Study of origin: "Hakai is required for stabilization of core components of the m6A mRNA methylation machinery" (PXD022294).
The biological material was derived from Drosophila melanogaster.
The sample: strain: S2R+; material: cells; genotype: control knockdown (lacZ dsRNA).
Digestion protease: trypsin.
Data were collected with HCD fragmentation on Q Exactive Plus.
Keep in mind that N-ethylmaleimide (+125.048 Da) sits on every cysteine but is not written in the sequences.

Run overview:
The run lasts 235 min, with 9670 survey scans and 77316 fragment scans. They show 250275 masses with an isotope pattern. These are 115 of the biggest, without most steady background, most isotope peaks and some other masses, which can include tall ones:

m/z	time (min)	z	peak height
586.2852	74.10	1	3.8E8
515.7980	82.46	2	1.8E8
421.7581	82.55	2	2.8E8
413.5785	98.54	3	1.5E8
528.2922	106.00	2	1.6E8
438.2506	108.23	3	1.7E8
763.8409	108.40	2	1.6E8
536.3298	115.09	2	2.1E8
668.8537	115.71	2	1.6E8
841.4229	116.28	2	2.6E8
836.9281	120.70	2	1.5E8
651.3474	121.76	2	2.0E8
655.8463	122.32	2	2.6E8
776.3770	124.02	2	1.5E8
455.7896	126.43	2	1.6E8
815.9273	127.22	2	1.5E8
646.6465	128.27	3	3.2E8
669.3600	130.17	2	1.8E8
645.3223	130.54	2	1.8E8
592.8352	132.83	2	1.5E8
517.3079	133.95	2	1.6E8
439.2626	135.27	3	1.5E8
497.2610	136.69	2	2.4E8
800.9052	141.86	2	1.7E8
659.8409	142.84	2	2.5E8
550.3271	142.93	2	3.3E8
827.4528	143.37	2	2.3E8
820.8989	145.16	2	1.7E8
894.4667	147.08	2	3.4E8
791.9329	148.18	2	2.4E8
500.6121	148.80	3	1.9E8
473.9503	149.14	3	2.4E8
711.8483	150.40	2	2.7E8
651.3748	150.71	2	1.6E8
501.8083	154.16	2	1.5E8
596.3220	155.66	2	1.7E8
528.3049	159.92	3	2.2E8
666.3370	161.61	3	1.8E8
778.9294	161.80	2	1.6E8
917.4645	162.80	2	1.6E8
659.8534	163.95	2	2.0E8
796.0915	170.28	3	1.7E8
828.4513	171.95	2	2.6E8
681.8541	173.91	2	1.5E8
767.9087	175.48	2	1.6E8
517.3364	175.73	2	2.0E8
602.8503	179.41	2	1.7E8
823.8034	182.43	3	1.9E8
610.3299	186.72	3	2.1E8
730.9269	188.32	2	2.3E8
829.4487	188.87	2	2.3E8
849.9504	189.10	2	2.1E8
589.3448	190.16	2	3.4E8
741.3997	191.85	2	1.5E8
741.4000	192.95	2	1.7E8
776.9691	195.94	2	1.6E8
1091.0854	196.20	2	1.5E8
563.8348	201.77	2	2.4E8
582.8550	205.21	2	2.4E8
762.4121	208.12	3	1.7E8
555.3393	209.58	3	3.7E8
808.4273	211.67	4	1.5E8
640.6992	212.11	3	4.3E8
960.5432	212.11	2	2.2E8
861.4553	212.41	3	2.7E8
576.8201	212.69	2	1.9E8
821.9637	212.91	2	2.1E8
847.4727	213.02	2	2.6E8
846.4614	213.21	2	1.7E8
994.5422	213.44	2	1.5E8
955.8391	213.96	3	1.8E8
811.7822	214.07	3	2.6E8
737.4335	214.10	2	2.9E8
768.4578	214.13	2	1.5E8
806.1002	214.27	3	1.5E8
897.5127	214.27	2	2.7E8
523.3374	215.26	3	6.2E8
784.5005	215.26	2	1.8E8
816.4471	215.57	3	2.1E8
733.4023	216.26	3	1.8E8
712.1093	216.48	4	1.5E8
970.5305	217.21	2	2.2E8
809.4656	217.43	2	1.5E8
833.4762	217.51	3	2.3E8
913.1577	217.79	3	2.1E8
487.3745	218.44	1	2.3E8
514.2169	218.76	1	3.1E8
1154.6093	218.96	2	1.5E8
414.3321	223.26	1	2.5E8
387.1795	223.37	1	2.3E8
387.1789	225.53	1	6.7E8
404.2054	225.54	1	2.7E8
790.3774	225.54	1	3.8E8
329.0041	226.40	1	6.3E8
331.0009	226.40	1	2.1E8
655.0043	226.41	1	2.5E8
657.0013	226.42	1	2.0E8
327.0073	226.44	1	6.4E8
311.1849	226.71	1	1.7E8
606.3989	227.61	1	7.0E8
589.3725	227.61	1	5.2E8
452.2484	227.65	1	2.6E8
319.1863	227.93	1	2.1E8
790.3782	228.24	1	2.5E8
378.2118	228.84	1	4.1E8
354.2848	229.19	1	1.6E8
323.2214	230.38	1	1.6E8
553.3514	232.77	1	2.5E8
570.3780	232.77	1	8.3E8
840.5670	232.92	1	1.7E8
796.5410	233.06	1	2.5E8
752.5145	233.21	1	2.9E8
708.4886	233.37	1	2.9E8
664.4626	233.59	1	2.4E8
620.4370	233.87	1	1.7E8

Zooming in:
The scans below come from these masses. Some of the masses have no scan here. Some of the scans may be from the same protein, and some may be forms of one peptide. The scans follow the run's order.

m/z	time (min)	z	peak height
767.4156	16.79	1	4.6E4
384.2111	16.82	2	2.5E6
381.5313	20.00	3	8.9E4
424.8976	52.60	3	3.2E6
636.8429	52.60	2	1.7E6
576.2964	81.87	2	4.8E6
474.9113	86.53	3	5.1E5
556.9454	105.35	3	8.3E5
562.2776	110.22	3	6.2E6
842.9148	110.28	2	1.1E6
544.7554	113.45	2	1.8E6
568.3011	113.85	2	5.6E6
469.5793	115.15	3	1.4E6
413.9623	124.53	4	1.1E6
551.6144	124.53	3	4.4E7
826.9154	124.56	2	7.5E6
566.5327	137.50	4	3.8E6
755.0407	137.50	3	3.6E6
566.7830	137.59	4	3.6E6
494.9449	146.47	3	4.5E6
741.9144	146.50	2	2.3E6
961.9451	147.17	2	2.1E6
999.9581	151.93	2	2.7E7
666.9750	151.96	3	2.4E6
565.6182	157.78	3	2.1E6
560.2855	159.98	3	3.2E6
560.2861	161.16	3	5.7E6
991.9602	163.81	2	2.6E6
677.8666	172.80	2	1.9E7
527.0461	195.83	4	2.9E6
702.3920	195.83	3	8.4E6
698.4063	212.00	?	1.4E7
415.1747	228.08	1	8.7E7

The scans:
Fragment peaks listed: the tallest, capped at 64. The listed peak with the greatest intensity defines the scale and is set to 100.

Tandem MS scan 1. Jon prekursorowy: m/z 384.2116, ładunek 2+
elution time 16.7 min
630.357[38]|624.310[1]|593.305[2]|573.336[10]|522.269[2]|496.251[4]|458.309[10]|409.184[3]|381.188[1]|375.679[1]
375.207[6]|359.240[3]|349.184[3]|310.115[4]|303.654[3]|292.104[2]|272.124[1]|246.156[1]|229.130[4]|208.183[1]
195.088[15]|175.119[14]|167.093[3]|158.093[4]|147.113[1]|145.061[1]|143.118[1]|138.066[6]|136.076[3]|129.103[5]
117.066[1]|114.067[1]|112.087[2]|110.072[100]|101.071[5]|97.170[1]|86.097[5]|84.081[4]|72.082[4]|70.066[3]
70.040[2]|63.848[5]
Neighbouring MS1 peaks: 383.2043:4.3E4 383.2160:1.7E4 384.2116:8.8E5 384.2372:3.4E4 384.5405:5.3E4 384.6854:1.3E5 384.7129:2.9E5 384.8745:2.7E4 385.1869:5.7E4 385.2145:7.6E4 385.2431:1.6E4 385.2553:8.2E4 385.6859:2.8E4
Best hit: HGDVIAR (confidence 99%)
Annotation: 72.082 [immonium V], 86.097 [immonium L/I], 110.072 [immonium H], 112.087 [immonium R-NH3], 158.093 [y1-NH3], 167.093 [a2], 175.119 [y1], 195.088 [b2], 229.130 [y2-NH3], 246.156 [y2], 272.124 [internal-GDV], 292.104 [b3-H2O], 310.115 [b3], 359.240 [y3], 375.207 [precursor-H2O^2], 381.188 [a4], 409.184 [b4], 458.309 [y4], 522.269 [b5], 573.336 [y5], 593.305 [b6], 630.357 [y6]

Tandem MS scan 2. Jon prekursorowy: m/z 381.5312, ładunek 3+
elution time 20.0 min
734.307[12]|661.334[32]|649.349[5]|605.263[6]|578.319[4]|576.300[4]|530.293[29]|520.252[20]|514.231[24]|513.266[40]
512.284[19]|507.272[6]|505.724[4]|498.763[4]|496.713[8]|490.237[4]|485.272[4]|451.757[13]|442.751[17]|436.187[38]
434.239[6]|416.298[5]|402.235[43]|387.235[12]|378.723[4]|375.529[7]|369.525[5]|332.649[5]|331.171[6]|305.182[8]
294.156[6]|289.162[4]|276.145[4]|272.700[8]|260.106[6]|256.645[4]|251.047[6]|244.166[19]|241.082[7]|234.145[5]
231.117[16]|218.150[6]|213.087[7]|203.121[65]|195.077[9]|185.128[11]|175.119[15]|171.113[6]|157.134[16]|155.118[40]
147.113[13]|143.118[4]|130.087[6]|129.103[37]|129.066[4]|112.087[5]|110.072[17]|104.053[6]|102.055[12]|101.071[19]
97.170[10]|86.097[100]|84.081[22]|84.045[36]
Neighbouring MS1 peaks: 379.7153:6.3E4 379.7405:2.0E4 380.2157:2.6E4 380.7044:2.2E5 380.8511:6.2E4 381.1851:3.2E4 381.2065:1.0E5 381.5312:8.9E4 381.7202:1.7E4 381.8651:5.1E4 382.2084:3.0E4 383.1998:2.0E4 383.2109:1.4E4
Best hit: (pyro)-QEENDKLRK (confidence 98%)
Annotation: 84.045 [a1], 84.081 [immonium K-NH3], 86.097 [immonium L/I], 101.071 [immonium Q], 102.055 [immonium E], 112.087 [immonium R-NH3], 129.103 [y1-H2O], 130.087 [y1-NH3], 147.113 [y1], 213.087 [a2], 241.082 [b2], 272.700 [y4^2], 375.529 [precursor-H2O^3], 378.723 [y6-NH3^2], 387.235 [y6^2], 416.298 [y3], 442.751 [y7-H2O^2], 451.757 [y7^2], 507.272 [y8-H2O^2]
Likely co-fragmented peptide: VMQPSAK/2 at m/z 380.70, with 218.150 [y2], 231.117 [b2], 305.182 [y3], 402.235 [y4], 530.293 [y5], 661.334 [y6]

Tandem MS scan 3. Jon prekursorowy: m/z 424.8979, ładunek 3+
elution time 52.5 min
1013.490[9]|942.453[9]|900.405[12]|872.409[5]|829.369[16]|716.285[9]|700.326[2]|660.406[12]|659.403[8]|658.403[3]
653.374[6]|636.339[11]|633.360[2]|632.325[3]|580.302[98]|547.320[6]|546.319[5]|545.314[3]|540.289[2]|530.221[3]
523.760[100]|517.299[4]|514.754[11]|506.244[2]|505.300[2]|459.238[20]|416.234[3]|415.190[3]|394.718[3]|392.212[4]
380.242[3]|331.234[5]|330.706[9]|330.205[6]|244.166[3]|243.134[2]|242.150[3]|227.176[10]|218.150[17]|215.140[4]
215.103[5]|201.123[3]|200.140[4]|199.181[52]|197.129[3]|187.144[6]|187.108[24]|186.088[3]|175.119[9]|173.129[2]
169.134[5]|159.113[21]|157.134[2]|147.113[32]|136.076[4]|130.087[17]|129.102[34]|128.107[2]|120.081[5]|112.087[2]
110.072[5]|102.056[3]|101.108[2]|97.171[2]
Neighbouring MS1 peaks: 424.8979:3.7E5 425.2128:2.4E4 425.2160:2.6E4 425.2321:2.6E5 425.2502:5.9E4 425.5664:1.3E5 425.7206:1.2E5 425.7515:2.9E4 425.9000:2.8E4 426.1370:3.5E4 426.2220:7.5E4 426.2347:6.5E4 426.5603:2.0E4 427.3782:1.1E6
Best hit: IIEERDGELAK (confidence 99%)
Annotation: 101.108 [immonium K], 102.056 [immonium E], 112.087 [immonium R-NH3], 129.102 [y1-H2O], 130.087 [y1-NH3], 147.113 [y1], 199.181 [a2], 200.140 [y2-H2O], 201.123 [y2-NH3], 215.140 [internal-IE-CO], 218.150 [y2], 227.176 [b2], 243.134 [internal-IE], 331.234 [y3], 394.718 [y7^2], 459.238 [y8^2], 514.754 [y9-H2O^2], 517.299 [y5], 523.760 [y9^2], 530.221 [internal-EERD], 580.302 [y10^2], 632.325 [y6], 942.453 [b8]

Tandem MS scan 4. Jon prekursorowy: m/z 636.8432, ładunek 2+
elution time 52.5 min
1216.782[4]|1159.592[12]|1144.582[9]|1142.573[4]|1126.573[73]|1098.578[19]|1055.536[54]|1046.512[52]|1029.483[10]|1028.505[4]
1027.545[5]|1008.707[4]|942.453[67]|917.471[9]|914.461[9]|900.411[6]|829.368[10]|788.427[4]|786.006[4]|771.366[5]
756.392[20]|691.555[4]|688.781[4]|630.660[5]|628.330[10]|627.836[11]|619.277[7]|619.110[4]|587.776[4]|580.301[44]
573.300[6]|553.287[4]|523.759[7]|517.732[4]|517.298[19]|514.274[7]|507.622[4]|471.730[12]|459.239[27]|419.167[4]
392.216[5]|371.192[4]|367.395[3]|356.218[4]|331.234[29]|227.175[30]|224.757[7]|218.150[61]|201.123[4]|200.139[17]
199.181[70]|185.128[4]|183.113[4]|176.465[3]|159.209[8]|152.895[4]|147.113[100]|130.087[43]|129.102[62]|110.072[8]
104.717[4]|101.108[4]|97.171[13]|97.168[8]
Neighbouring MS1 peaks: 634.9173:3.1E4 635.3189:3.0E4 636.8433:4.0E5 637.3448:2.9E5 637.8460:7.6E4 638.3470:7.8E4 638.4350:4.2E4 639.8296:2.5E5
Same neutral mass as scan 3, in a different charge state and at about the same time. Shared peaks include scan 3's b8, y1, y2, y3, y5, y8^2, y9^2 and y10^2.
Best hit: IIEERDGELAK (confidence 99%)
Annotation: 101.108 [immonium K], 129.102 [y1-H2O], 130.087 [y1-NH3], 147.113 [y1], 185.128 [internal-LA], 199.181 [a2], 200.139 [y2-H2O], 201.123 [y2-NH3], 218.150 [y2], 227.175 [b2], 331.234 [y3], 356.218 [b3], 371.192 [internal-GELA], 459.239 [y8^2], 471.730 [b8^2], 517.298 [y5], 523.759 [y9^2], 580.301 [y10^2], 627.836 [precursor-H2O^2], 628.330 [precursor-NH3^2], 756.392 [b6], 788.427 [y7], 914.461 [a8], 917.471 [y8], 942.453 [b8], 1027.545 [a9], 1028.505 [y9-H2O], 1029.483 [y9-NH3], 1046.512 [y9], 1055.536 [b9], 1098.578 [a10], 1126.573 [b10], 1142.573 [y10-NH3], 1159.592 [y10]

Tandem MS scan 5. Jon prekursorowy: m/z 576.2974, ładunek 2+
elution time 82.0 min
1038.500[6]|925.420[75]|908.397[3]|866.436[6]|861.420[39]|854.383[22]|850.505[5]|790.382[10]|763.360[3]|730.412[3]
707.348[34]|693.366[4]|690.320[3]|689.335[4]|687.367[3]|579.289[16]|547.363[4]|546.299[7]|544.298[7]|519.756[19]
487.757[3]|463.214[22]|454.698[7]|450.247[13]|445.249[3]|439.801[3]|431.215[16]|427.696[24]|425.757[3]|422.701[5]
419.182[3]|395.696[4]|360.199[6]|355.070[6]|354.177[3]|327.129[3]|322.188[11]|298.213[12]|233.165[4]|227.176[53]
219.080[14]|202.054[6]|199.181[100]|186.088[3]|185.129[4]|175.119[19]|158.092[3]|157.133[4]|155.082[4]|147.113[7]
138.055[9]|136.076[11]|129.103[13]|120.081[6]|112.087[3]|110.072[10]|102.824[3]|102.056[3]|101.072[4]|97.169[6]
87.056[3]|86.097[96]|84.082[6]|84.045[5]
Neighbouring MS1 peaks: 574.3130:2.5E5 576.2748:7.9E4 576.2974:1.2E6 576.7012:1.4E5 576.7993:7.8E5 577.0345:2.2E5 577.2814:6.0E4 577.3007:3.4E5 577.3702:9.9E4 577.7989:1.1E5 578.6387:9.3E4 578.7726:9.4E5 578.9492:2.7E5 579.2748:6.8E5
Best hit: LLAM(ox)QEQFR (confidence 99%)
Annotation: 84.045 [immonium E-H2O], 86.097 [immonium L/I], 101.072 [immonium Q], 102.056 [immonium E], 112.087 [immonium R-NH3], 120.081 [immonium F], 157.133 [internal-LA-CO], 158.092 [y1-NH3], 175.119 [y1], 185.129 [internal-LA], 199.181 [a2], 219.080 [internal-AM(ox)], 227.176 [b2], 298.213 [b3], 322.188 [y2], 354.177 [y5^2], 395.696 [y6-CH4SO^2], 419.182 [y6-NH3^2], 427.696 [y6^2], 431.215 [y7-CH4SO^2], 445.249 [b4], 450.247 [y3], 454.698 [y7-NH3^2], 463.214 [y7^2], 487.757 [y8-CH4SO^2], 519.756 [y8^2], 544.298 [precursor-CH4SO^2], 579.289 [y4], 689.335 [y5-H2O], 690.320 [y5-NH3], 707.348 [y5], 790.382 [y6-CH4SO], 854.383 [y6], 861.420 [y7-CH4SO], 908.397 [y7-NH3], 925.420 [y7], 1038.500 [y8]

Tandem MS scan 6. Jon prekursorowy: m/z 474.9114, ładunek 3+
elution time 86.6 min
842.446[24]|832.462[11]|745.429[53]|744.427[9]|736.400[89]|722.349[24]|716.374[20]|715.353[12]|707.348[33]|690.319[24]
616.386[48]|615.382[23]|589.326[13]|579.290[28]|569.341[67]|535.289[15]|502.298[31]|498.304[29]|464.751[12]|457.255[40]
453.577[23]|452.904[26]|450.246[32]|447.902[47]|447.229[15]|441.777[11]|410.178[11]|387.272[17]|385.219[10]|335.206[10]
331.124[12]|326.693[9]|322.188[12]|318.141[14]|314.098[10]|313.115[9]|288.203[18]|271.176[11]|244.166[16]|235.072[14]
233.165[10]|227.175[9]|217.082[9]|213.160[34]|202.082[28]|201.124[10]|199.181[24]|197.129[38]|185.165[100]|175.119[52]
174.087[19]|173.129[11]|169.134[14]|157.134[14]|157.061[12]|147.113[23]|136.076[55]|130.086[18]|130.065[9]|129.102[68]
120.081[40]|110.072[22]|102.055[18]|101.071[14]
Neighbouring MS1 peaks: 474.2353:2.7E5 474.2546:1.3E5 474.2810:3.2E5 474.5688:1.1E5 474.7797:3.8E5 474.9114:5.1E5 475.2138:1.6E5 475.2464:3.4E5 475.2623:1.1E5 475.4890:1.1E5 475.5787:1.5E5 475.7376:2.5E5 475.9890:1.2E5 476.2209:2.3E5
Against scan 5, the neutral mass is about 271.13 Da heavier. Shared peaks include scan 5's y1, y2, y3, y4 and y5. Shifted by that mass: that scan's b2 to 498.304 (b4 here), b3 to 569.341 (b5 here), b4 to 716.374 (b6 here).
Best hit: DRLLAM(ox)QEQFR (confidence 99%)
Annotation: 101.071 [immonium Q], 102.055 [immonium E], 120.081 [immonium F], 175.119 [y1], 322.188 [y2], 385.219 [b3], 450.246 [y3], 453.577 [precursor-CH4SO^3], 498.304 [b4], 569.341 [b5], 579.290 [y4], 690.319 [y5-NH3], 707.348 [y5], 716.374 [b6]

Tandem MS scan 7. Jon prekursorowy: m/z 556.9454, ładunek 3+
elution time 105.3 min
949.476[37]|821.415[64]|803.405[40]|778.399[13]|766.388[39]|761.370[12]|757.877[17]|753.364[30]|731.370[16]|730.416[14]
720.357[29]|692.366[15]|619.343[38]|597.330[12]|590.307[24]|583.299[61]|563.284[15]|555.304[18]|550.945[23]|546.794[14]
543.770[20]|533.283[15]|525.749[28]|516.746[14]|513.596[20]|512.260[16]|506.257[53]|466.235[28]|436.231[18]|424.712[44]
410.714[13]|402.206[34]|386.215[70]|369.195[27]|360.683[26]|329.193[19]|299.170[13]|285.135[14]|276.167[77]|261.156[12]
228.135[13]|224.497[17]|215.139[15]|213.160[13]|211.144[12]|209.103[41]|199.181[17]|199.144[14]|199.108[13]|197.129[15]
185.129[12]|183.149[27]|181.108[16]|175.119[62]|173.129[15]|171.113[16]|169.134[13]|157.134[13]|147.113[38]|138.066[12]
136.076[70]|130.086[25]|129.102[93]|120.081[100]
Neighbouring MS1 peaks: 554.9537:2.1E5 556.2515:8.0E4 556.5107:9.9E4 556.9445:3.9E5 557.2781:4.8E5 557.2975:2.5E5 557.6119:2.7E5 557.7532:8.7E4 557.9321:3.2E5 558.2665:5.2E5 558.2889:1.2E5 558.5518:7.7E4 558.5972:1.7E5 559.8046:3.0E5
Best hit: HANLFHQW(ox)LTETR (confidence 90%)
Annotation: 120.081 [immonium F], 175.119 [y1], 181.108 [a2], 197.129 [internal-LT-H2O], 209.103 [b2], 215.139 [internal-LT], 228.135 [internal-NL], 276.167 [y2], 285.135 [internal-FH], 299.170 [internal-ANL], 360.683 [b6^2], 402.206 [y6-H2O^2], 424.712 [b7^2], 436.231 [b4], 466.235 [y7-H2O^2], 506.257 [y4], 512.260 [internal-NLFH], 516.746 [b8-H2O^2], 525.749 [b8^2], 543.770 [y8^2], 550.945 [precursor-H2O^3], 555.304 [a5], 583.299 [b5], 619.343 [y5], 692.366 [a6], 720.357 [b6], 757.877 [y12-NH3^2], 766.388 [y12^2], 803.405 [y6-H2O], 821.415 [y6], 949.476 [y7]

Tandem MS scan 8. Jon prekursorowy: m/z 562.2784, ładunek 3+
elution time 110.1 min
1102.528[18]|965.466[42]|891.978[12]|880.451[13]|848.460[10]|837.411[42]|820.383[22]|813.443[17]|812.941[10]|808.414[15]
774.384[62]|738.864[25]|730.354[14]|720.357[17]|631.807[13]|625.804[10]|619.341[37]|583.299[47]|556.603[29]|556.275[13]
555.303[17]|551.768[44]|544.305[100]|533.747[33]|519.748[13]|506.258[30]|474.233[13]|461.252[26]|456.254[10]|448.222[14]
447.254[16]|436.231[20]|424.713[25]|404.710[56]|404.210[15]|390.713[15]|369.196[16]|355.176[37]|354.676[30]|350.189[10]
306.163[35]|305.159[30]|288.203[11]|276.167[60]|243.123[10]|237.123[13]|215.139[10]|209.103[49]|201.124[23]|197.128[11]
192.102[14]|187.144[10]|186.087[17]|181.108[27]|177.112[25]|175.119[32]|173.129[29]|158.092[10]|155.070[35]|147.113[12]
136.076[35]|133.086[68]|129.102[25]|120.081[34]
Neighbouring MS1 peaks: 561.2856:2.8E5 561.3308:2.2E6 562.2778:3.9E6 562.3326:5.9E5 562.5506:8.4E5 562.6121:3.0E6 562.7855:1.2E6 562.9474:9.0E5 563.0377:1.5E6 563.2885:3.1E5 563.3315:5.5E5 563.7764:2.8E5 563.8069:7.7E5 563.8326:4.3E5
Against scan 7, the neutral mass is about 16.00 Da heavier. The peaks in common include scan 7's b4, b5, b6, b7^2, y1, y2, y4 and y5. Moved by the same mass, divided by the ion's charge: scan 7's b8^2 to 533.747, y6 to 837.411, y7 to 965.466, y8^2 to 551.768, y12^2 to 774.384.
Best hit: HANLFHQW(diox)LTETR (confidence 90%)
Annotation: 120.081 [immonium F], 158.092 [y1-NH3], 175.119 [y1], 181.108 [a2], 186.087 [internal-AN], 187.144 [internal-LT-CO], 197.128 [internal-LT-H2O], 209.103 [b2], 215.139 [internal-LT], 276.167 [y2], 424.713 [b7^2], 436.231 [b4], 474.233 [y7-H2O^2], 506.258 [y4], 533.747 [b8^2], 551.768 [y8^2], 555.303 [a5], 556.275 [precursor-H2O^3], 556.603 [precursor-NH3^3], 583.299 [b5], 619.341 [y5], 631.807 [b10-H2O^2], 720.357 [b6], 730.354 [y11-NH3^2], 738.864 [y11^2], 774.384 [y12^2], 820.383 [y6-NH3], 837.411 [y6], 965.466 [y7], 1102.528 [y8]

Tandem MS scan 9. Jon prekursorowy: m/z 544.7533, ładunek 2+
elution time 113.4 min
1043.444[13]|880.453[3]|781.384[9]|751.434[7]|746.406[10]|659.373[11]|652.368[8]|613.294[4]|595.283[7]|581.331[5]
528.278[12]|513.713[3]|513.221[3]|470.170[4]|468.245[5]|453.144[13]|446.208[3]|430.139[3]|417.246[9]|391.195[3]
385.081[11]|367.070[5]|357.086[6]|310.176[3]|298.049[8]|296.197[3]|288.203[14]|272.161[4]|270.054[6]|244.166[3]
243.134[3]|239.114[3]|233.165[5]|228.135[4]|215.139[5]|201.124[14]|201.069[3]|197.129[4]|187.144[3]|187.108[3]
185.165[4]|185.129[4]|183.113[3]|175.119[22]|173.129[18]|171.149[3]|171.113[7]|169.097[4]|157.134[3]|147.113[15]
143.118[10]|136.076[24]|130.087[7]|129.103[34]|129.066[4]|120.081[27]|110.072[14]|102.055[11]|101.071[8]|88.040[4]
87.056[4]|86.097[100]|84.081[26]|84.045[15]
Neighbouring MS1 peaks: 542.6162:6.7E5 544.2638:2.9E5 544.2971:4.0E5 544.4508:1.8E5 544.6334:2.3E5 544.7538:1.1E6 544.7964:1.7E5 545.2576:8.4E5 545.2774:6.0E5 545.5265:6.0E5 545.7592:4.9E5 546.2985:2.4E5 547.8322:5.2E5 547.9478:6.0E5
Best hit: CNSIEEIR (confidence 95%)
Annotation: 84.045 [immonium E-H2O], 86.097 [immonium L/I], 87.056 [immonium N], 102.055 [immonium E], 175.119 [y1], 201.069 [a1], 288.203 [y2], 417.246 [y3], 430.139 [b3], 528.278 [y4-H2O], 659.373 [y5], 746.406 [y6]
Likely co-fragmented peptide: HTISSSPAVVAISAYK/3 at m/z 544.30, with 147.113 [y1], 239.114 [b2], 310.176 [y2], 468.245 [y4], 581.331 [y5], 613.294 [b6], 652.368 [y6], 751.434 [y7], 781.384 [b8], 880.453 [b9]

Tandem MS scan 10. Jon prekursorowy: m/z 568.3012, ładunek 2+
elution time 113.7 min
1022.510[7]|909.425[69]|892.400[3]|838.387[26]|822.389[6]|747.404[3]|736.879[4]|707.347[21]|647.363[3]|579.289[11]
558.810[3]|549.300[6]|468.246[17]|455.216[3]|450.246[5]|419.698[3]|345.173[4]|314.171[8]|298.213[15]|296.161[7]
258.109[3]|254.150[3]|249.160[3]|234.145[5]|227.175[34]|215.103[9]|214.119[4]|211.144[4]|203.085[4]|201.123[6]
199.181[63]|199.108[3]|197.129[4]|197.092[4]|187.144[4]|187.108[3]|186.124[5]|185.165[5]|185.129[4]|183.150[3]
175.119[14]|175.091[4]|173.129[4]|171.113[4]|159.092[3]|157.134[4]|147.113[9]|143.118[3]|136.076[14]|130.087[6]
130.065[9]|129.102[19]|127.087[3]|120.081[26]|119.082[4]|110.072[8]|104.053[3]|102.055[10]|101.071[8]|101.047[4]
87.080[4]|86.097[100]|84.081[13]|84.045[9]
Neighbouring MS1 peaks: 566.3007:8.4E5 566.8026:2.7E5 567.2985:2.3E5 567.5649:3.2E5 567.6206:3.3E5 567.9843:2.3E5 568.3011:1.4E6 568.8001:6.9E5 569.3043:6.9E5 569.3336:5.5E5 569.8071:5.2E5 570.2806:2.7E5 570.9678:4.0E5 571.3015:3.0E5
Relative to scan 5, the neutral mass is about 15.99 Da lighter. Shared peaks include that scan's b2, b3, y1, y3, y4 and y5. Shifted by that mass, divided by the ion's charge: scan 5's y6 to 838.387, y6^2 to 419.698, y7 to 909.425, y7^2 to 455.216, y8 to 1022.510.
Best hit: LLAMQEQFR (confidence 99%)
Annotation: 84.045 [immonium E-H2O], 86.097 [immonium L/I], 101.071 [immonium Q], 102.055 [immonium E], 104.053 [immonium M], 120.081 [immonium F], 157.134 [internal-LA-CO], 175.091 [internal-AM-CO], 175.119 [y1], 185.129 [internal-LA], 199.181 [a2], 203.085 [internal-AM], 227.175 [b2], 258.109 [internal-QE], 298.213 [b3], 345.173 [y5-H2O^2], 419.698 [y6^2], 450.246 [y3], 455.216 [y7^2], 579.289 [y4], 707.347 [y5], 838.387 [y6], 892.400 [y7-NH3], 909.425 [y7], 1022.510 [y8]

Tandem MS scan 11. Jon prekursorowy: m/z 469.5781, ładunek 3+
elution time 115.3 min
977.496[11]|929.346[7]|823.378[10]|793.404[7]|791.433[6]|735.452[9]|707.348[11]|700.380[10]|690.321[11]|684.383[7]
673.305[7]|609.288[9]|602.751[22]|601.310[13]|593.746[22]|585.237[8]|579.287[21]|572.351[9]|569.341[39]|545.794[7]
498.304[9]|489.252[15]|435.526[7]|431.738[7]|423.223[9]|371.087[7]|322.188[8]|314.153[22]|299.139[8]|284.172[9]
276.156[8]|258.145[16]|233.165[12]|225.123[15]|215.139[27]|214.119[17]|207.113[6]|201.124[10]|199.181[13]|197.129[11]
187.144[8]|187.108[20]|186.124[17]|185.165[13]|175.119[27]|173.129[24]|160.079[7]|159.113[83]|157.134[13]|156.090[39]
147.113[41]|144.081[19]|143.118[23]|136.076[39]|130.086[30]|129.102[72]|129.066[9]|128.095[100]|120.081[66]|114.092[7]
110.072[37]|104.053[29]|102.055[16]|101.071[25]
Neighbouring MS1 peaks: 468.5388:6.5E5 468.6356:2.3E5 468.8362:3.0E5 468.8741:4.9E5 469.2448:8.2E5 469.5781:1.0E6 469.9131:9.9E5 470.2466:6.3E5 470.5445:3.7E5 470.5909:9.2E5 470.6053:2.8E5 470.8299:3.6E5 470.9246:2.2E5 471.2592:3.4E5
Against scan 6, the neutral mass is about 16.00 Da lighter. The peaks in common include that scan's b4, b5, y1, y2, y4 and y5. Shifted by that mass: scan 6's b6 to 700.380.
Best hit: DRLLAMQEQFR (confidence 99%)
Annotation: 101.071 [immonium Q], 102.055 [immonium E], 104.053 [immonium M], 120.081 [immonium F], 175.119 [y1], 322.188 [y2], 498.304 [b4], 569.341 [b5], 579.287 [y4], 690.321 [y5-NH3], 700.380 [b6], 707.348 [y5]

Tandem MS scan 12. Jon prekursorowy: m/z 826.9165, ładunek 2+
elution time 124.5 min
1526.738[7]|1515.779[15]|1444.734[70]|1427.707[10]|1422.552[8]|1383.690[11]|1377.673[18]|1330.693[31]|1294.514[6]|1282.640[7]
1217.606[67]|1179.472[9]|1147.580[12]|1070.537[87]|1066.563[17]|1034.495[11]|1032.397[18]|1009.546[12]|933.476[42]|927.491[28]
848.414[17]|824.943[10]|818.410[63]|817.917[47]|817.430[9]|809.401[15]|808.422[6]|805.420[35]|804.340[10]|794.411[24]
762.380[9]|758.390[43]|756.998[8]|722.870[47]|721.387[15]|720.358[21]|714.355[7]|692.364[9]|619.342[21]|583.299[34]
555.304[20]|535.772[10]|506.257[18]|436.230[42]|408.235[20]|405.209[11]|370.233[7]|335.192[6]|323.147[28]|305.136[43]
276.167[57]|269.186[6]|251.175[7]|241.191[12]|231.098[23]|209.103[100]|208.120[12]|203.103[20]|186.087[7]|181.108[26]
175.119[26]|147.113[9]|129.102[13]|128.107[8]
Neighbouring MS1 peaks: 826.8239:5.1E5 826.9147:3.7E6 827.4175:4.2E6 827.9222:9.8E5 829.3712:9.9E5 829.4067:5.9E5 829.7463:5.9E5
Against scan 7, the neutral mass is about 16.00 Da lighter. Shared peaks include that scan's b2, b4, b5, b6, y1, y2, y4 and y5. Shifted by that mass, divided by the ion's charge: scan 7's y6 to 805.420, y7 to 933.476, y8^2 to 535.772, y12^2 to 758.390.
Best hit: HANLFHQWLTETR (confidence 99%)
Annotation: 175.119 [y1], 181.108 [a2], 186.087 [internal-AN], 203.103 [internal-TE-CO], 209.103 [b2], 231.098 [internal-TE], 276.167 [y2], 305.136 [b3-H2O], 323.147 [b3], 405.209 [y3], 408.235 [a4], 436.230 [b4], 506.257 [y4], 535.772 [y8^2], 555.304 [a5], 583.299 [b5], 619.342 [y5], 692.364 [a6], 714.355 [y11-NH3^2], 720.358 [b6], 722.870 [y11^2], 758.390 [y12^2], 805.420 [y6], 817.917 [precursor-H2O^2], 818.410 [precursor-NH3^2], 848.414 [b7], 933.476 [y7], 1034.495 [b8], 1070.537 [y8], 1147.580 [b9], 1217.606 [y9], 1330.693 [y10], 1377.673 [b11], 1427.707 [y11-NH3], 1444.734 [y11], 1515.779 [y12]

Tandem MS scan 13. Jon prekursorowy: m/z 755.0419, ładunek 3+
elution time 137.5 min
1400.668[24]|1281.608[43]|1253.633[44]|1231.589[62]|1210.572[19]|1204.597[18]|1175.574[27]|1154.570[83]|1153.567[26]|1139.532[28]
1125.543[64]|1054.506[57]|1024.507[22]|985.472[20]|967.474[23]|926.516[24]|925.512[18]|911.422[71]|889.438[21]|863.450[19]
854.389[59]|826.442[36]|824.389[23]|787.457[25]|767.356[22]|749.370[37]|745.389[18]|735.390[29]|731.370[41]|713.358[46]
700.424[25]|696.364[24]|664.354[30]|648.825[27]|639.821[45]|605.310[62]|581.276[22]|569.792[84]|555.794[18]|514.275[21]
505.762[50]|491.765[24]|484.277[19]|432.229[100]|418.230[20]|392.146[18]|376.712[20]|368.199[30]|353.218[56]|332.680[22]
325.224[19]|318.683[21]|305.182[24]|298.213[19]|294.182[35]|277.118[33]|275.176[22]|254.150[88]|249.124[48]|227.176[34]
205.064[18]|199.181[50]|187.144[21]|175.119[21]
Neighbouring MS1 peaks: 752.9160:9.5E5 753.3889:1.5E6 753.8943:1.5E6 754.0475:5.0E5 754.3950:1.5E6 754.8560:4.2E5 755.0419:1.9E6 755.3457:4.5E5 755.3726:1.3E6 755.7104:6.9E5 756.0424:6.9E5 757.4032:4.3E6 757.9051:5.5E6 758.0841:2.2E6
Best hit: ALRDAHAQFQASLSSAEADFK (confidence 99%)
Annotation: 294.182 [y2], 332.680 [b6^2], 368.199 [b7^2], 432.229 [b8^2], 505.762 [b9^2], 569.792 [b10^2], 605.310 [b11^2], 639.821 [b12-H2O^2], 648.825 [b12^2], 664.354 [b6], 696.364 [b13-H2O^2], 735.390 [b7], 749.370 [precursor-NH3^3], 767.356 [y7], 854.389 [y8], 863.450 [b8], 967.474 [y9], 985.472 [b19^2], 1054.506 [y10], 1125.543 [y11], 1400.668 [y13]

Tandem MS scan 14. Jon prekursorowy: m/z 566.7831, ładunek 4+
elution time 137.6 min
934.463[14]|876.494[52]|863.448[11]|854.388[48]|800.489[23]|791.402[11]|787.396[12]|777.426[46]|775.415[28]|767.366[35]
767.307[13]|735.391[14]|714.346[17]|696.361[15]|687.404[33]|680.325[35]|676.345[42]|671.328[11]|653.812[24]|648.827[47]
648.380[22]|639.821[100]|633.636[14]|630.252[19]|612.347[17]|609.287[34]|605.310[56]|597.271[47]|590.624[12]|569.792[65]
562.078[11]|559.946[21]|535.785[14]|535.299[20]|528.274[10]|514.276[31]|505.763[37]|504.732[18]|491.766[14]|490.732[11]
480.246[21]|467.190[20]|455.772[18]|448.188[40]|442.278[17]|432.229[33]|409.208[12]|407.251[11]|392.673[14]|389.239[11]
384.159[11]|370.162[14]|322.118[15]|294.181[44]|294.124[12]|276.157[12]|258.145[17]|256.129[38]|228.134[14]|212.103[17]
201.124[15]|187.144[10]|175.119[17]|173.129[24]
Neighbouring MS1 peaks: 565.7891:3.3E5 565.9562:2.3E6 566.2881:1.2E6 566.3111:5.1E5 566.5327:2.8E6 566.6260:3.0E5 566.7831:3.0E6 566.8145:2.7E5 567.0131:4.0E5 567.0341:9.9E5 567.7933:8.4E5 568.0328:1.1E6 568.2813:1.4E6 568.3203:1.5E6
Best hit: ALRDAHAQFQASLSSAEADFK via the M+1 peak (confidence 99%)
Annotation: 294.181 [y2], 409.208 [y3], 432.229 [b8^2], 480.246 [y4], 505.763 [b9^2], 569.792 [b10^2], 605.310 [b11^2], 609.287 [y5], 639.821 [b12-H2O^2], 648.827 [b12^2], 680.325 [y6], 696.361 [b13-H2O^2], 735.391 [b7], 854.388 [y8], 863.448 [b8]

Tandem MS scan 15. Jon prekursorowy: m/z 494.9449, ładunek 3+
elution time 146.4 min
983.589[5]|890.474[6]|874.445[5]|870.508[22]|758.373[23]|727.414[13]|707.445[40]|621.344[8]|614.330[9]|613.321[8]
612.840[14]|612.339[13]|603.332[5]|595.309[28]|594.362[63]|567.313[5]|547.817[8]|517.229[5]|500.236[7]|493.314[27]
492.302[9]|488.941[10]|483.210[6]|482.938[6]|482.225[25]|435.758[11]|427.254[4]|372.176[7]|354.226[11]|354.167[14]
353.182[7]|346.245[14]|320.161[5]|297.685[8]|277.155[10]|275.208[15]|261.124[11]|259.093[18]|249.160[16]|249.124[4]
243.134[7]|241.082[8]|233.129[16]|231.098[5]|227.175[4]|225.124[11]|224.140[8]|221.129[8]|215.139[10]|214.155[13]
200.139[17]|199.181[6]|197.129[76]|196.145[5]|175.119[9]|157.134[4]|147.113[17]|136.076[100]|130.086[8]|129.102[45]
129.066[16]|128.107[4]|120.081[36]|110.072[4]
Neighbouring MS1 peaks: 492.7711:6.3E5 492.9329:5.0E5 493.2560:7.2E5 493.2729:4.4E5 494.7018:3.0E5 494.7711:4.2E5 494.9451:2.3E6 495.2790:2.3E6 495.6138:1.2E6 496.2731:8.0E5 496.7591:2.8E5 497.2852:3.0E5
Best hit: QIEELYLTFAKK (confidence 99%)
Annotation: 120.081 [immonium F], 129.102 [y1-H2O], 130.086 [y1-NH3], 136.076 [immonium Y], 147.113 [y1], 197.129 [internal-LT-H2O], 200.139 [internal-AK], 214.155 [a2], 215.139 [internal-LT], 221.129 [internal-TF-CO], 224.140 [b2-H2O], 225.124 [b2-NH3], 231.098 [internal-EE-CO], 241.082 [internal-EE-H2O], 243.134 [internal-IE], 249.124 [internal-TF], 249.160 [internal-LY-CO], 259.093 [internal-EE], 275.208 [y2], 277.155 [internal-LY], 297.685 [y5^2], 320.161 [internal-TFA], 346.245 [y3], 353.182 [b3-H2O], 354.167 [b3-NH3], 354.226 [y6^2], 372.176 [internal-IEE], 435.758 [y7^2], 482.225 [b4-H2O], 483.210 [b4-NH3], 488.941 [precursor-H2O^3], 492.302 [y8^2], 493.314 [y4], 500.236 [b4], 547.817 [y9-H2O^2], 594.362 [y5], 595.309 [b5-H2O], 612.339 [y10-H2O^2], 612.840 [y10-H2O^2 iso1], 613.321 [b5], 621.344 [y10^2], 707.445 [y6], 758.373 [b6-H2O], 870.508 [y7], 983.589 [y8]

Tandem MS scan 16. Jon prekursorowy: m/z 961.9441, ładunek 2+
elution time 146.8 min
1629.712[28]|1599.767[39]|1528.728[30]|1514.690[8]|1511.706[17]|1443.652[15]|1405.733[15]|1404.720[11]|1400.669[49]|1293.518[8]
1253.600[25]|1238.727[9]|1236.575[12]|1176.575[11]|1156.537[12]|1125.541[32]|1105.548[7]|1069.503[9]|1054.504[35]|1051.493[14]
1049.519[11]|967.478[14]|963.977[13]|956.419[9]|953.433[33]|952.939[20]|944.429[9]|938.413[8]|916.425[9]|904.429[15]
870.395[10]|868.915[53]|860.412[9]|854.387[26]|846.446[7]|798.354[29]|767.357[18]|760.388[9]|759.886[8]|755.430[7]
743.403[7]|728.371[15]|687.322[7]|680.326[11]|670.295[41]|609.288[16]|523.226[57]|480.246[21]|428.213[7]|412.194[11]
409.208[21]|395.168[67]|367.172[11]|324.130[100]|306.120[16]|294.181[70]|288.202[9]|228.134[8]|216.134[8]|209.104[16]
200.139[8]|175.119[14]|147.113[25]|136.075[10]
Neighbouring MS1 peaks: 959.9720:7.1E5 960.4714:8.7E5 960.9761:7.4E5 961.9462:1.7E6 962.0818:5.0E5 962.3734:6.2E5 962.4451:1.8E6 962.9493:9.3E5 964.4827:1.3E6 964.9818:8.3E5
Against scan 13, this peptide measures about 340.23 Da lighter. The peaks in common include scan 13's y2, y7, y8, y9, y10, y11 and y13. Shifted by that mass: scan 13's b6 to 324.130 (b3 here), b7 to 395.168 (b4 here), b8 to 523.226 (b5 here).
Best hit: DAHAQFQASLSSAEADFK (confidence 99%)
Annotation: 147.113 [y1], 209.104 [internal-AH], 294.181 [y2], 306.120 [b3-H2O], 324.130 [b3], 367.172 [a4], 395.168 [b4], 409.208 [y3], 480.246 [y4], 523.226 [b5], 609.288 [y5], 670.295 [b6], 680.326 [y6], 767.357 [y7], 798.354 [b7], 854.387 [y8], 868.915 [y16^2], 904.429 [y17^2], 938.413 [b9-H2O], 952.939 [precursor-H2O^2], 953.433 [precursor-NH3^2], 956.419 [b9], 967.478 [y9], 1051.493 [b10-H2O], 1054.504 [y10], 1069.503 [b10], 1125.541 [y11], 1156.537 [b11], 1236.575 [y12-NH3], 1253.600 [y12], 1400.669 [y13], 1443.652 [b14], 1511.706 [y14-NH3], 1514.690 [b15], 1528.728 [y14], 1599.767 [y15], 1629.712 [b16]

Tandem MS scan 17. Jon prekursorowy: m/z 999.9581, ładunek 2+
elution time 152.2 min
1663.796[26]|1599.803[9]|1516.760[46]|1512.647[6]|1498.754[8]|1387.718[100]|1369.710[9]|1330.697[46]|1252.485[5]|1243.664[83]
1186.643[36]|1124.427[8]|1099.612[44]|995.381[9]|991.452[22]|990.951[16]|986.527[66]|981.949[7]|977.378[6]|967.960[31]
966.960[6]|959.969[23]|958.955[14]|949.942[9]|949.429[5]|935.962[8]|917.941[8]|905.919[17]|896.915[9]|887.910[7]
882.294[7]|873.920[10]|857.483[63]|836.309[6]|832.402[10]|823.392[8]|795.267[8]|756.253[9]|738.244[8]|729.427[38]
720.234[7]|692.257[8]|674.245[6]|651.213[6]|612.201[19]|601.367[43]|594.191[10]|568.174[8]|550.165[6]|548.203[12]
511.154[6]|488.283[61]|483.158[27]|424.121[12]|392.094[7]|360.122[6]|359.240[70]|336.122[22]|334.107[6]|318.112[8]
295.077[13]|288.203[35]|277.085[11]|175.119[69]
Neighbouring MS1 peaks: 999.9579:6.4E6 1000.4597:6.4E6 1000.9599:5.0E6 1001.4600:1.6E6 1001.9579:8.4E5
Best hit: TSM(ox)M(ox)EGSGSLEQQLEALR (confidence 99%)
Annotation: 175.119 [y1], 277.085 [internal-M(ox)E], 288.203 [y2], 295.077 [internal-M(ox)M(ox)], 318.112 [b3-H2O], 334.107 [internal-M(ox)EG], 336.122 [b3], 359.240 [y3], 424.121 [internal-M(ox)M(ox)E], 483.158 [b4], 488.283 [y4], 511.154 [internal-SM(ox)M(ox)E], 548.203 [b5-CH4SO], 594.191 [b5-H2O], 601.367 [y5], 612.201 [b5], 651.213 [b6-H2O], 692.257 [b7-CH4SO], 729.427 [y6], 738.244 [b7-H2O], 756.253 [b7], 795.267 [b8-H2O], 823.392 [y15-H2O^2], 832.402 [y15^2], 836.309 [b9-CH4SO], 857.483 [y7], 873.920 [y16-CH4SO^2], 882.294 [b9-H2O], 896.915 [y16-H2O^2], 905.919 [y16^2], 949.429 [y17^2], 967.960 [precursor-CH4SO^2], 986.527 [y8], 990.951 [precursor-H2O^2], 991.452 [precursor-NH3^2], 995.381 [b10-H2O], 1099.612 [y9], 1124.427 [b11-H2O], 1186.643 [y10], 1243.664 [y11], 1252.485 [b12-H2O], 1330.697 [y12], 1369.710 [y13-H2O], 1387.718 [y13], 1498.754 [y14-H2O], 1516.760 [y14], 1599.803 [y15-CH4SO], 1663.796 [y15]

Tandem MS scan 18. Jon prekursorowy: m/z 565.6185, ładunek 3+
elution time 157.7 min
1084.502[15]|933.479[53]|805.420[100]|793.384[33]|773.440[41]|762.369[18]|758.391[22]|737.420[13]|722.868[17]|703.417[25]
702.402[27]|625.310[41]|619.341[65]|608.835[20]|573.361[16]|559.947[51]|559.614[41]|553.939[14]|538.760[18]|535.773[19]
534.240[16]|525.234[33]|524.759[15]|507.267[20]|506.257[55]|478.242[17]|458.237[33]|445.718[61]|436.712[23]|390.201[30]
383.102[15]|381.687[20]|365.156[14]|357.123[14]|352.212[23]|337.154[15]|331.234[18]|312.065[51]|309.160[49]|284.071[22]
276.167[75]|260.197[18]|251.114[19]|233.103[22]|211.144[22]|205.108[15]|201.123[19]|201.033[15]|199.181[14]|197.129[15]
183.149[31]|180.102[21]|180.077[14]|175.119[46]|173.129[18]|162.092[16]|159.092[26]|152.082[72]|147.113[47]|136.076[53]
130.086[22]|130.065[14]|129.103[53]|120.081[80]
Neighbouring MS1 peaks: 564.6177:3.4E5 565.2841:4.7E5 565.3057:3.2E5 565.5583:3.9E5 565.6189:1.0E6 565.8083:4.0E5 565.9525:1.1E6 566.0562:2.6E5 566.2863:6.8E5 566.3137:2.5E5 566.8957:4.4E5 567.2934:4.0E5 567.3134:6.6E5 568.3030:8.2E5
Relative to scan 12, the neutral mass is about 42.02 Da heavier. The peaks in common include scan 12's y2, y4, y5, y6, y7, y8^2, y11^2 and y12^2. Shifted by that mass: scan 12's b2 to 251.114, b3 to 365.156, b4 to 478.242, b5 to 625.310, b6 to 762.369.
Best hit: (ac)-HANLFHQWLTETR (confidence 85%); another sequence or form (confidence 15%)
Annotation: 120.081 [immonium F], 152.082 [a1], 159.092 [immonium W], 175.119 [y1], 180.077 [b1], 233.103 [b2-H2O], 251.114 [b2], 276.167 [y2], 365.156 [b3], 381.687 [b6^2], 436.712 [b7-H2O^2], 445.718 [b7^2], 458.237 [y7-H2O^2], 478.242 [b4], 506.257 [y4], 535.773 [y8^2], 538.760 [b8^2], 559.614 [precursor-H2O^3], 559.947 [precursor-NH3^3], 619.341 [y5], 625.310 [b5], 722.868 [y11^2], 758.391 [y12^2], 762.369 [b6], 805.420 [y6], 933.479 [y7]

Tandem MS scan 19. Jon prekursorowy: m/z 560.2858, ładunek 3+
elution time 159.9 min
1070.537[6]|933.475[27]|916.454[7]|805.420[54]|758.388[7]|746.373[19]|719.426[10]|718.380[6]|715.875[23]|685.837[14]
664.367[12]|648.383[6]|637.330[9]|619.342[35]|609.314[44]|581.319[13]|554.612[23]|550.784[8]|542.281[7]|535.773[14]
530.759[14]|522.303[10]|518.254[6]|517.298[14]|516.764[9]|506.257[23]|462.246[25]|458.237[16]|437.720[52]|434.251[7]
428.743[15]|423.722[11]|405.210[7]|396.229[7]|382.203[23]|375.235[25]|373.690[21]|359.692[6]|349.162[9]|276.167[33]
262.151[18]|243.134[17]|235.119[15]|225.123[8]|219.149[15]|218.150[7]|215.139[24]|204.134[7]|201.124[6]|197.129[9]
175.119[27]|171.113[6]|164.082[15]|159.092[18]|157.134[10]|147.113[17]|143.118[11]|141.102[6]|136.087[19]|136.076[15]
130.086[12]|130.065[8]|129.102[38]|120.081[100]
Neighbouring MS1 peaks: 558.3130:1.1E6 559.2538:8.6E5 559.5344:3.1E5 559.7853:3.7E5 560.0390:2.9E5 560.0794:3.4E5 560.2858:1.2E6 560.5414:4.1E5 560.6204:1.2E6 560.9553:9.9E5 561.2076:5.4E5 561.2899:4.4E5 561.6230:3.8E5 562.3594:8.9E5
Relative to scan 12, this peptide measures about 26.02 Da heavier. Shared peaks include that scan's y3, y4, y5, y6, y7, y8, y8^2 and y12^2. Shifted by that mass: scan 12's b2 to 235.119, b3 to 349.162, b4 to 462.246, b5 to 609.314, b6 to 746.373.
Best hit: (+26)-HANLFHQWLTETR (confidence 85%); another sequence or form (confidence 15%)
Annotation: 120.081 [immonium F], 136.087 [a1], 159.092 [immonium W], 164.082 [b1], 175.119 [y1], 197.129 [internal-LT-H2O], 215.139 [internal-LT], 235.119 [b2], 276.167 [y2], 349.162 [b3], 373.690 [b6^2], 405.210 [y3], 434.251 [a4], 437.720 [b7^2], 458.237 [y7-H2O^2], 462.246 [b4], 506.257 [y4], 530.759 [b8^2], 535.773 [y8^2], 554.612 [precursor-NH3^3], 581.319 [a5], 609.314 [b5], 619.342 [y5], 718.380 [a6], 746.373 [b6], 758.388 [y12^2], 805.420 [y6], 916.454 [y7-NH3], 933.475 [y7], 1070.537 [y8]

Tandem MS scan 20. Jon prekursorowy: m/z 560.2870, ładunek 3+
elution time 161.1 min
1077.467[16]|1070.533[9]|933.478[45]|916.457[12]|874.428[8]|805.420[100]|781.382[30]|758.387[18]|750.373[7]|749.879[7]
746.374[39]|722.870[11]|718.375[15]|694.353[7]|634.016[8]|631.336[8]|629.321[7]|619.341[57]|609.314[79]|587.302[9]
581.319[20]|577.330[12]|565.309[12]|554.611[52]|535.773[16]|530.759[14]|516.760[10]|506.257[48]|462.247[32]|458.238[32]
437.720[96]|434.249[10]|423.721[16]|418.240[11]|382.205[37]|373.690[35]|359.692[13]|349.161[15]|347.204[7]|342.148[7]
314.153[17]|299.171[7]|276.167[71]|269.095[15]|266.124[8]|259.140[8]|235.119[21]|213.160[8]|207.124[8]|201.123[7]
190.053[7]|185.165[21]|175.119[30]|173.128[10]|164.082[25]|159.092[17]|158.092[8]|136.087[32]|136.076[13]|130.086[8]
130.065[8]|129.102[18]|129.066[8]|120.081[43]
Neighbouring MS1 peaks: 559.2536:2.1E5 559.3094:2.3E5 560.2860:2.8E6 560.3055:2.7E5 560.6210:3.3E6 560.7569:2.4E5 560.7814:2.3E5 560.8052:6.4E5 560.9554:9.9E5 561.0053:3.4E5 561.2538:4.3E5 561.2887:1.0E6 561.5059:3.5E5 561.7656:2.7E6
Same precursor as scan 19. Shared peaks include scan 19's y2, y4, y5, y6, y7, y8, y8^2 and y12^2.
Best hit: (+26)-HANLFHQWLTETR (confidence 85%); another sequence or form (confidence 15%)
Annotation: 120.081 [immonium F], 136.087 [a1], 158.092 [y1-NH3], 159.092 [immonium W], 164.082 [b1], 175.119 [y1], 207.124 [a2], 235.119 [b2], 259.140 [y2-NH3], 266.124 [internal-HQ], 276.167 [y2], 299.171 [internal-ANL], 349.161 [b3], 373.690 [b6^2], 434.249 [a4], 437.720 [b7^2], 458.238 [y7-H2O^2], 462.247 [b4], 506.257 [y4], 530.759 [b8^2], 535.773 [y8^2], 554.611 [precursor-NH3^3], 581.319 [a5], 587.302 [b9^2], 609.314 [b5], 619.341 [y5], 718.375 [a6], 722.870 [y11^2], 746.374 [b6], 749.879 [y12-NH3^2], 758.387 [y12^2], 805.420 [y6], 874.428 [b7], 916.457 [y7-NH3], 933.478 [y7], 1070.533 [y8]

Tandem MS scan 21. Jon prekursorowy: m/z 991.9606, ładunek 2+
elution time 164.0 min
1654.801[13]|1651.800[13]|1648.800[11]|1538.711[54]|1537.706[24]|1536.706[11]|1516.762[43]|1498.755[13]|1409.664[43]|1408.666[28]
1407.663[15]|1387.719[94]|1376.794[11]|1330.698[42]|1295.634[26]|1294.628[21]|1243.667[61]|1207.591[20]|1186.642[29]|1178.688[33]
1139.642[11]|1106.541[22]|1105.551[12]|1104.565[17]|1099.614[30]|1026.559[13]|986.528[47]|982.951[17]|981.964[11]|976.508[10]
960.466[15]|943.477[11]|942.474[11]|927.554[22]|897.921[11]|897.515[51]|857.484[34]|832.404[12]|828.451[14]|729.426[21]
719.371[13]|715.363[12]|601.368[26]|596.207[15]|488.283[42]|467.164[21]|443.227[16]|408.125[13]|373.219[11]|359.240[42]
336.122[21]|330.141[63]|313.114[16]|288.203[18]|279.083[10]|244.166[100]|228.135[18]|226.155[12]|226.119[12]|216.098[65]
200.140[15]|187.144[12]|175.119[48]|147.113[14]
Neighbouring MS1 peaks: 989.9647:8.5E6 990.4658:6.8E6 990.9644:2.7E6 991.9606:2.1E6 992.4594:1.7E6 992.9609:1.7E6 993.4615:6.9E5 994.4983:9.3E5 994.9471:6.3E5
Relative to scan 17, the neutral mass is about 15.99 Da lighter. Recurring here: scan 17's y8, y9, y10, y11, y12, y13, y14 and y15^2. Moved by the same mass, divided by the ion's charge: scan 17's b4 to 467.164, b5 to 596.207, y16^2 to 897.921.
Best hit: TSMM(ox)EGSGSLEQQLEALR (confidence 65%); TSM(ox)MEGSGSLEQQLEALR (confidence 30%)
The peaks do not settle the modification site.
Annotation for the leading candidate: 175.119 [y1], 279.083 [internal-MM(ox)], 288.203 [y2], 359.240 [y3], 408.125 [internal-MM(ox)E], 467.164 [b4], 488.283 [y4], 596.207 [b5], 601.368 [y5], 729.426 [y6], 832.404 [y15^2], 857.484 [y7], 897.921 [y16^2], 982.951 [precursor-H2O^2], 986.528 [y8], 1099.614 [y9], 1186.642 [y10], 1243.667 [y11], 1330.698 [y12], 1387.719 [y13], 1498.755 [y14-H2O], 1516.762 [y14]

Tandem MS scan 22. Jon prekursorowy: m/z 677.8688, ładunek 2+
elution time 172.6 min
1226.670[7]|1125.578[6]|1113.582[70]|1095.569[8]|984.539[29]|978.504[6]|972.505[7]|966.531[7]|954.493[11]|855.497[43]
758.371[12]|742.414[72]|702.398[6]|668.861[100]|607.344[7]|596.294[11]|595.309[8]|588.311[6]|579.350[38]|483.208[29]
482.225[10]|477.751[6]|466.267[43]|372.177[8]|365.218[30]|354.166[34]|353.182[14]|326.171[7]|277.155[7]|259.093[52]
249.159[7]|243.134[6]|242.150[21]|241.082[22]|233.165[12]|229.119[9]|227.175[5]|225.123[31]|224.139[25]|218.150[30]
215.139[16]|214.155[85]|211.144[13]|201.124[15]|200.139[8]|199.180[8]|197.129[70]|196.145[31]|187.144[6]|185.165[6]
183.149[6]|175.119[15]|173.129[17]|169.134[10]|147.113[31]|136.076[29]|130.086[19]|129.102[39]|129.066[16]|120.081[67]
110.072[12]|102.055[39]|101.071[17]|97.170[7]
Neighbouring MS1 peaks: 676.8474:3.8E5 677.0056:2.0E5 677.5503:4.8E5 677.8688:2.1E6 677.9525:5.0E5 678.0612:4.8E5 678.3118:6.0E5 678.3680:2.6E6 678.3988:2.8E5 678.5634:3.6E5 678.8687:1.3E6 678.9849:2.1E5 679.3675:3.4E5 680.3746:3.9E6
Relative to scan 15, the neutral mass is about 128.09 Da lighter. Recurring here: that scan's y1. Moved by the same mass: that scan's y3 to 218.150 (y2 here), y4 to 365.218 (y3 here), y5 to 466.267 (y4 here), y6 to 579.350 (y5 here), y7 to 742.414 (y6 here).
Best hit: QIEELYLTFAK (confidence 99%)
Annotation: 101.071 [a1], 102.055 [immonium E], 120.081 [immonium F], 129.102 [y1-H2O], 130.086 [y1-NH3], 136.076 [immonium Y], 147.113 [y1], 187.144 [internal-LT-CO], 197.129 [internal-LT-H2O], 200.139 [y2-H2O], 201.124 [y2-NH3], 214.155 [a2], 215.139 [internal-LT], 218.150 [y2], 224.139 [b2-H2O], 225.123 [b2-NH3], 241.082 [internal-EE-H2O], 242.150 [b2], 243.134 [internal-IE], 249.159 [internal-LY-CO], 259.093 [internal-EE], 277.155 [internal-LY], 353.182 [b3-H2O], 354.166 [b3-NH3], 365.218 [y3], 372.177 [internal-IEE], 466.267 [y4], 482.225 [b4-H2O], 483.208 [b4-NH3], 579.350 [y5], 595.309 [b5-H2O], 596.294 [b5-NH3], 668.861 [precursor-H2O^2], 742.414 [y6], 758.371 [b6-H2O], 855.497 [y7], 966.531 [y8-H2O], 972.505 [b8-H2O], 984.539 [y8], 1095.569 [y9-H2O], 1113.582 [y9], 1226.670 [y10]

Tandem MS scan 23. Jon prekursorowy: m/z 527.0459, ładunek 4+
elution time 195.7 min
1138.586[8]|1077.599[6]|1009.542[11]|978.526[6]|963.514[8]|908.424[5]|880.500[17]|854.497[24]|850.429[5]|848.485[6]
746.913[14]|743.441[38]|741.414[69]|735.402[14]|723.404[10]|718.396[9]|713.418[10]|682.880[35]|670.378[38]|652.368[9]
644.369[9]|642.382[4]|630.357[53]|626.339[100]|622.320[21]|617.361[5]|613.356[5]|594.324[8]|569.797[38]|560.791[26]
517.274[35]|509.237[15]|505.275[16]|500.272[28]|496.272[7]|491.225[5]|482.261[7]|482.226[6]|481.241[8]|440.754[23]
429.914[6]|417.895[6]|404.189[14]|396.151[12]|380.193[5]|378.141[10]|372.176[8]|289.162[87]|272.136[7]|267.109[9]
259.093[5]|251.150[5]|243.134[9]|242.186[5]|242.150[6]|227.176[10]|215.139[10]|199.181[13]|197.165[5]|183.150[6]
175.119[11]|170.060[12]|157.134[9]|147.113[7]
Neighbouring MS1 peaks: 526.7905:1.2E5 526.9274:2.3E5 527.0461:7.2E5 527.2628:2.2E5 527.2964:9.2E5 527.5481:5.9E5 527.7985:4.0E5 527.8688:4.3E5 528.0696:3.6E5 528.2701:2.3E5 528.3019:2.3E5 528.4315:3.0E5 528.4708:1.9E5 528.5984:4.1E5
Best hit: KIEELGALLEEHLILDNR (confidence 99%)
Annotation: 175.119 [y1], 199.181 [internal-LL-CO], 215.139 [internal-IE-CO], 227.176 [internal-LL], 242.150 [internal-LGA], 242.186 [b2], 243.134 [internal-IE], 251.150 [internal-HL], 259.093 [internal-EE], 267.109 [internal-EH], 272.136 [y2-NH3], 289.162 [y2], 372.176 [internal-IEE], 378.141 [internal-EEH-H2O], 380.193 [internal-EHL], 396.151 [internal-EEH], 404.189 [y3], 417.895 [y10^3], 440.754 [y7^2], 482.261 [b4-H2O], 496.272 [y8-H2O^2], 500.272 [b4], 505.275 [y8^2], 509.237 [internal-LEEH], 517.274 [y4], 560.791 [y9-H2O^2], 569.797 [y9^2], 613.356 [b5], 626.339 [y10^2], 630.357 [y5], 642.382 [a6], 652.368 [b6-H2O], 670.378 [b6], 682.880 [y11^2], 713.418 [a7], 718.396 [y12^2], 723.404 [b7-H2O], 741.414 [b7], 743.441 [y6], 746.913 [y13^2], 854.497 [b8], 880.500 [y7], 1009.542 [y8], 1138.586 [y9]

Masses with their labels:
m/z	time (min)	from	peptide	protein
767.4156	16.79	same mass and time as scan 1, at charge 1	HGDVIAR	alpha-Spec
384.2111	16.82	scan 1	HGDVIAR	alpha-Spec
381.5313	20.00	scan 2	(pyro)-QEENDKLRK	alpha-Spec
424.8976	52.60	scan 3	IIEERDGELAK	alpha-Spec
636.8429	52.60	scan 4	IIEERDGELAK	alpha-Spec
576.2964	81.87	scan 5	LLAM(ox)QEQFR	alpha-Spec
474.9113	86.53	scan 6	DRLLAM(ox)QEQFR	alpha-Spec
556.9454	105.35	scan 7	HANLFHQW(ox)LTETR	alpha-Spec
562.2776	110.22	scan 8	HANLFHQW(diox)LTETR	alpha-Spec
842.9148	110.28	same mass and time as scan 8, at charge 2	HANLFHQW(diox)LTETR	alpha-Spec
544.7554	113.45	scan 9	CNSIEEIR	alpha-Spec
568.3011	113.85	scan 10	LLAMQEQFR	alpha-Spec
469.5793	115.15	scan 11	DRLLAMQEQFR	alpha-Spec
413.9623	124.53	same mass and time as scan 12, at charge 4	HANLFHQWLTETR	alpha-Spec
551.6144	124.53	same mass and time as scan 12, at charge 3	HANLFHQWLTETR	alpha-Spec
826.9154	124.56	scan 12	HANLFHQWLTETR	alpha-Spec
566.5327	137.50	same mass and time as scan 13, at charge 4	ALRDAHAQFQASLSSAEADFK	alpha-Spec
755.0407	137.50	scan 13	ALRDAHAQFQASLSSAEADFK	alpha-Spec
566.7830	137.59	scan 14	ALRDAHAQFQASLSSAEADFK via the M+1 peak	alpha-Spec
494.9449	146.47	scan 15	QIEELYLTFAKK	alpha-Spec
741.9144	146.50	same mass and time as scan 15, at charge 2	QIEELYLTFAKK	alpha-Spec
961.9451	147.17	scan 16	DAHAQFQASLSSAEADFK	alpha-Spec
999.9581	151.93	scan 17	TSM(ox)M(ox)EGSGSLEQQLEALR	alpha-Spec
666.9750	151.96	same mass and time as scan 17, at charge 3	TSM(ox)M(ox)EGSGSLEQQLEALR	alpha-Spec
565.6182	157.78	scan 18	(ac)-HANLFHQWLTETR	alpha-Spec
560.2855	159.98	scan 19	(+26)-HANLFHQWLTETR	alpha-Spec
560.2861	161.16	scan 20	(+26)-HANLFHQWLTETR	alpha-Spec
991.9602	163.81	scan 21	TSMM(ox)EGSGSLEQQLEALR (site uncertain)	alpha-Spec
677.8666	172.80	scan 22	QIEELYLTFAK	alpha-Spec
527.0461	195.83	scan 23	KIEELGALLEEHLILDNR	alpha-Spec
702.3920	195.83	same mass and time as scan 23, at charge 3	KIEELGALLEEHLILDNR	alpha-Spec
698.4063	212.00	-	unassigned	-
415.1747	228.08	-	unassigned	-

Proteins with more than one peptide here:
- Scans 1, 2, 3, 4, 5, 6, 7, 8, 9, 10, 11, 12, 13, 14, 15, 16, 17, 18, 19, 20, 21, 22 and 23: 13 peptides of Spectrin alpha chain (alpha-Spec, P13395). These scans cover residues 2006-2012, 2025-2047, 2068-2096, 2133-2143, 2148-2156, 2161-2191 and 2206-2223 of its 2415 residues.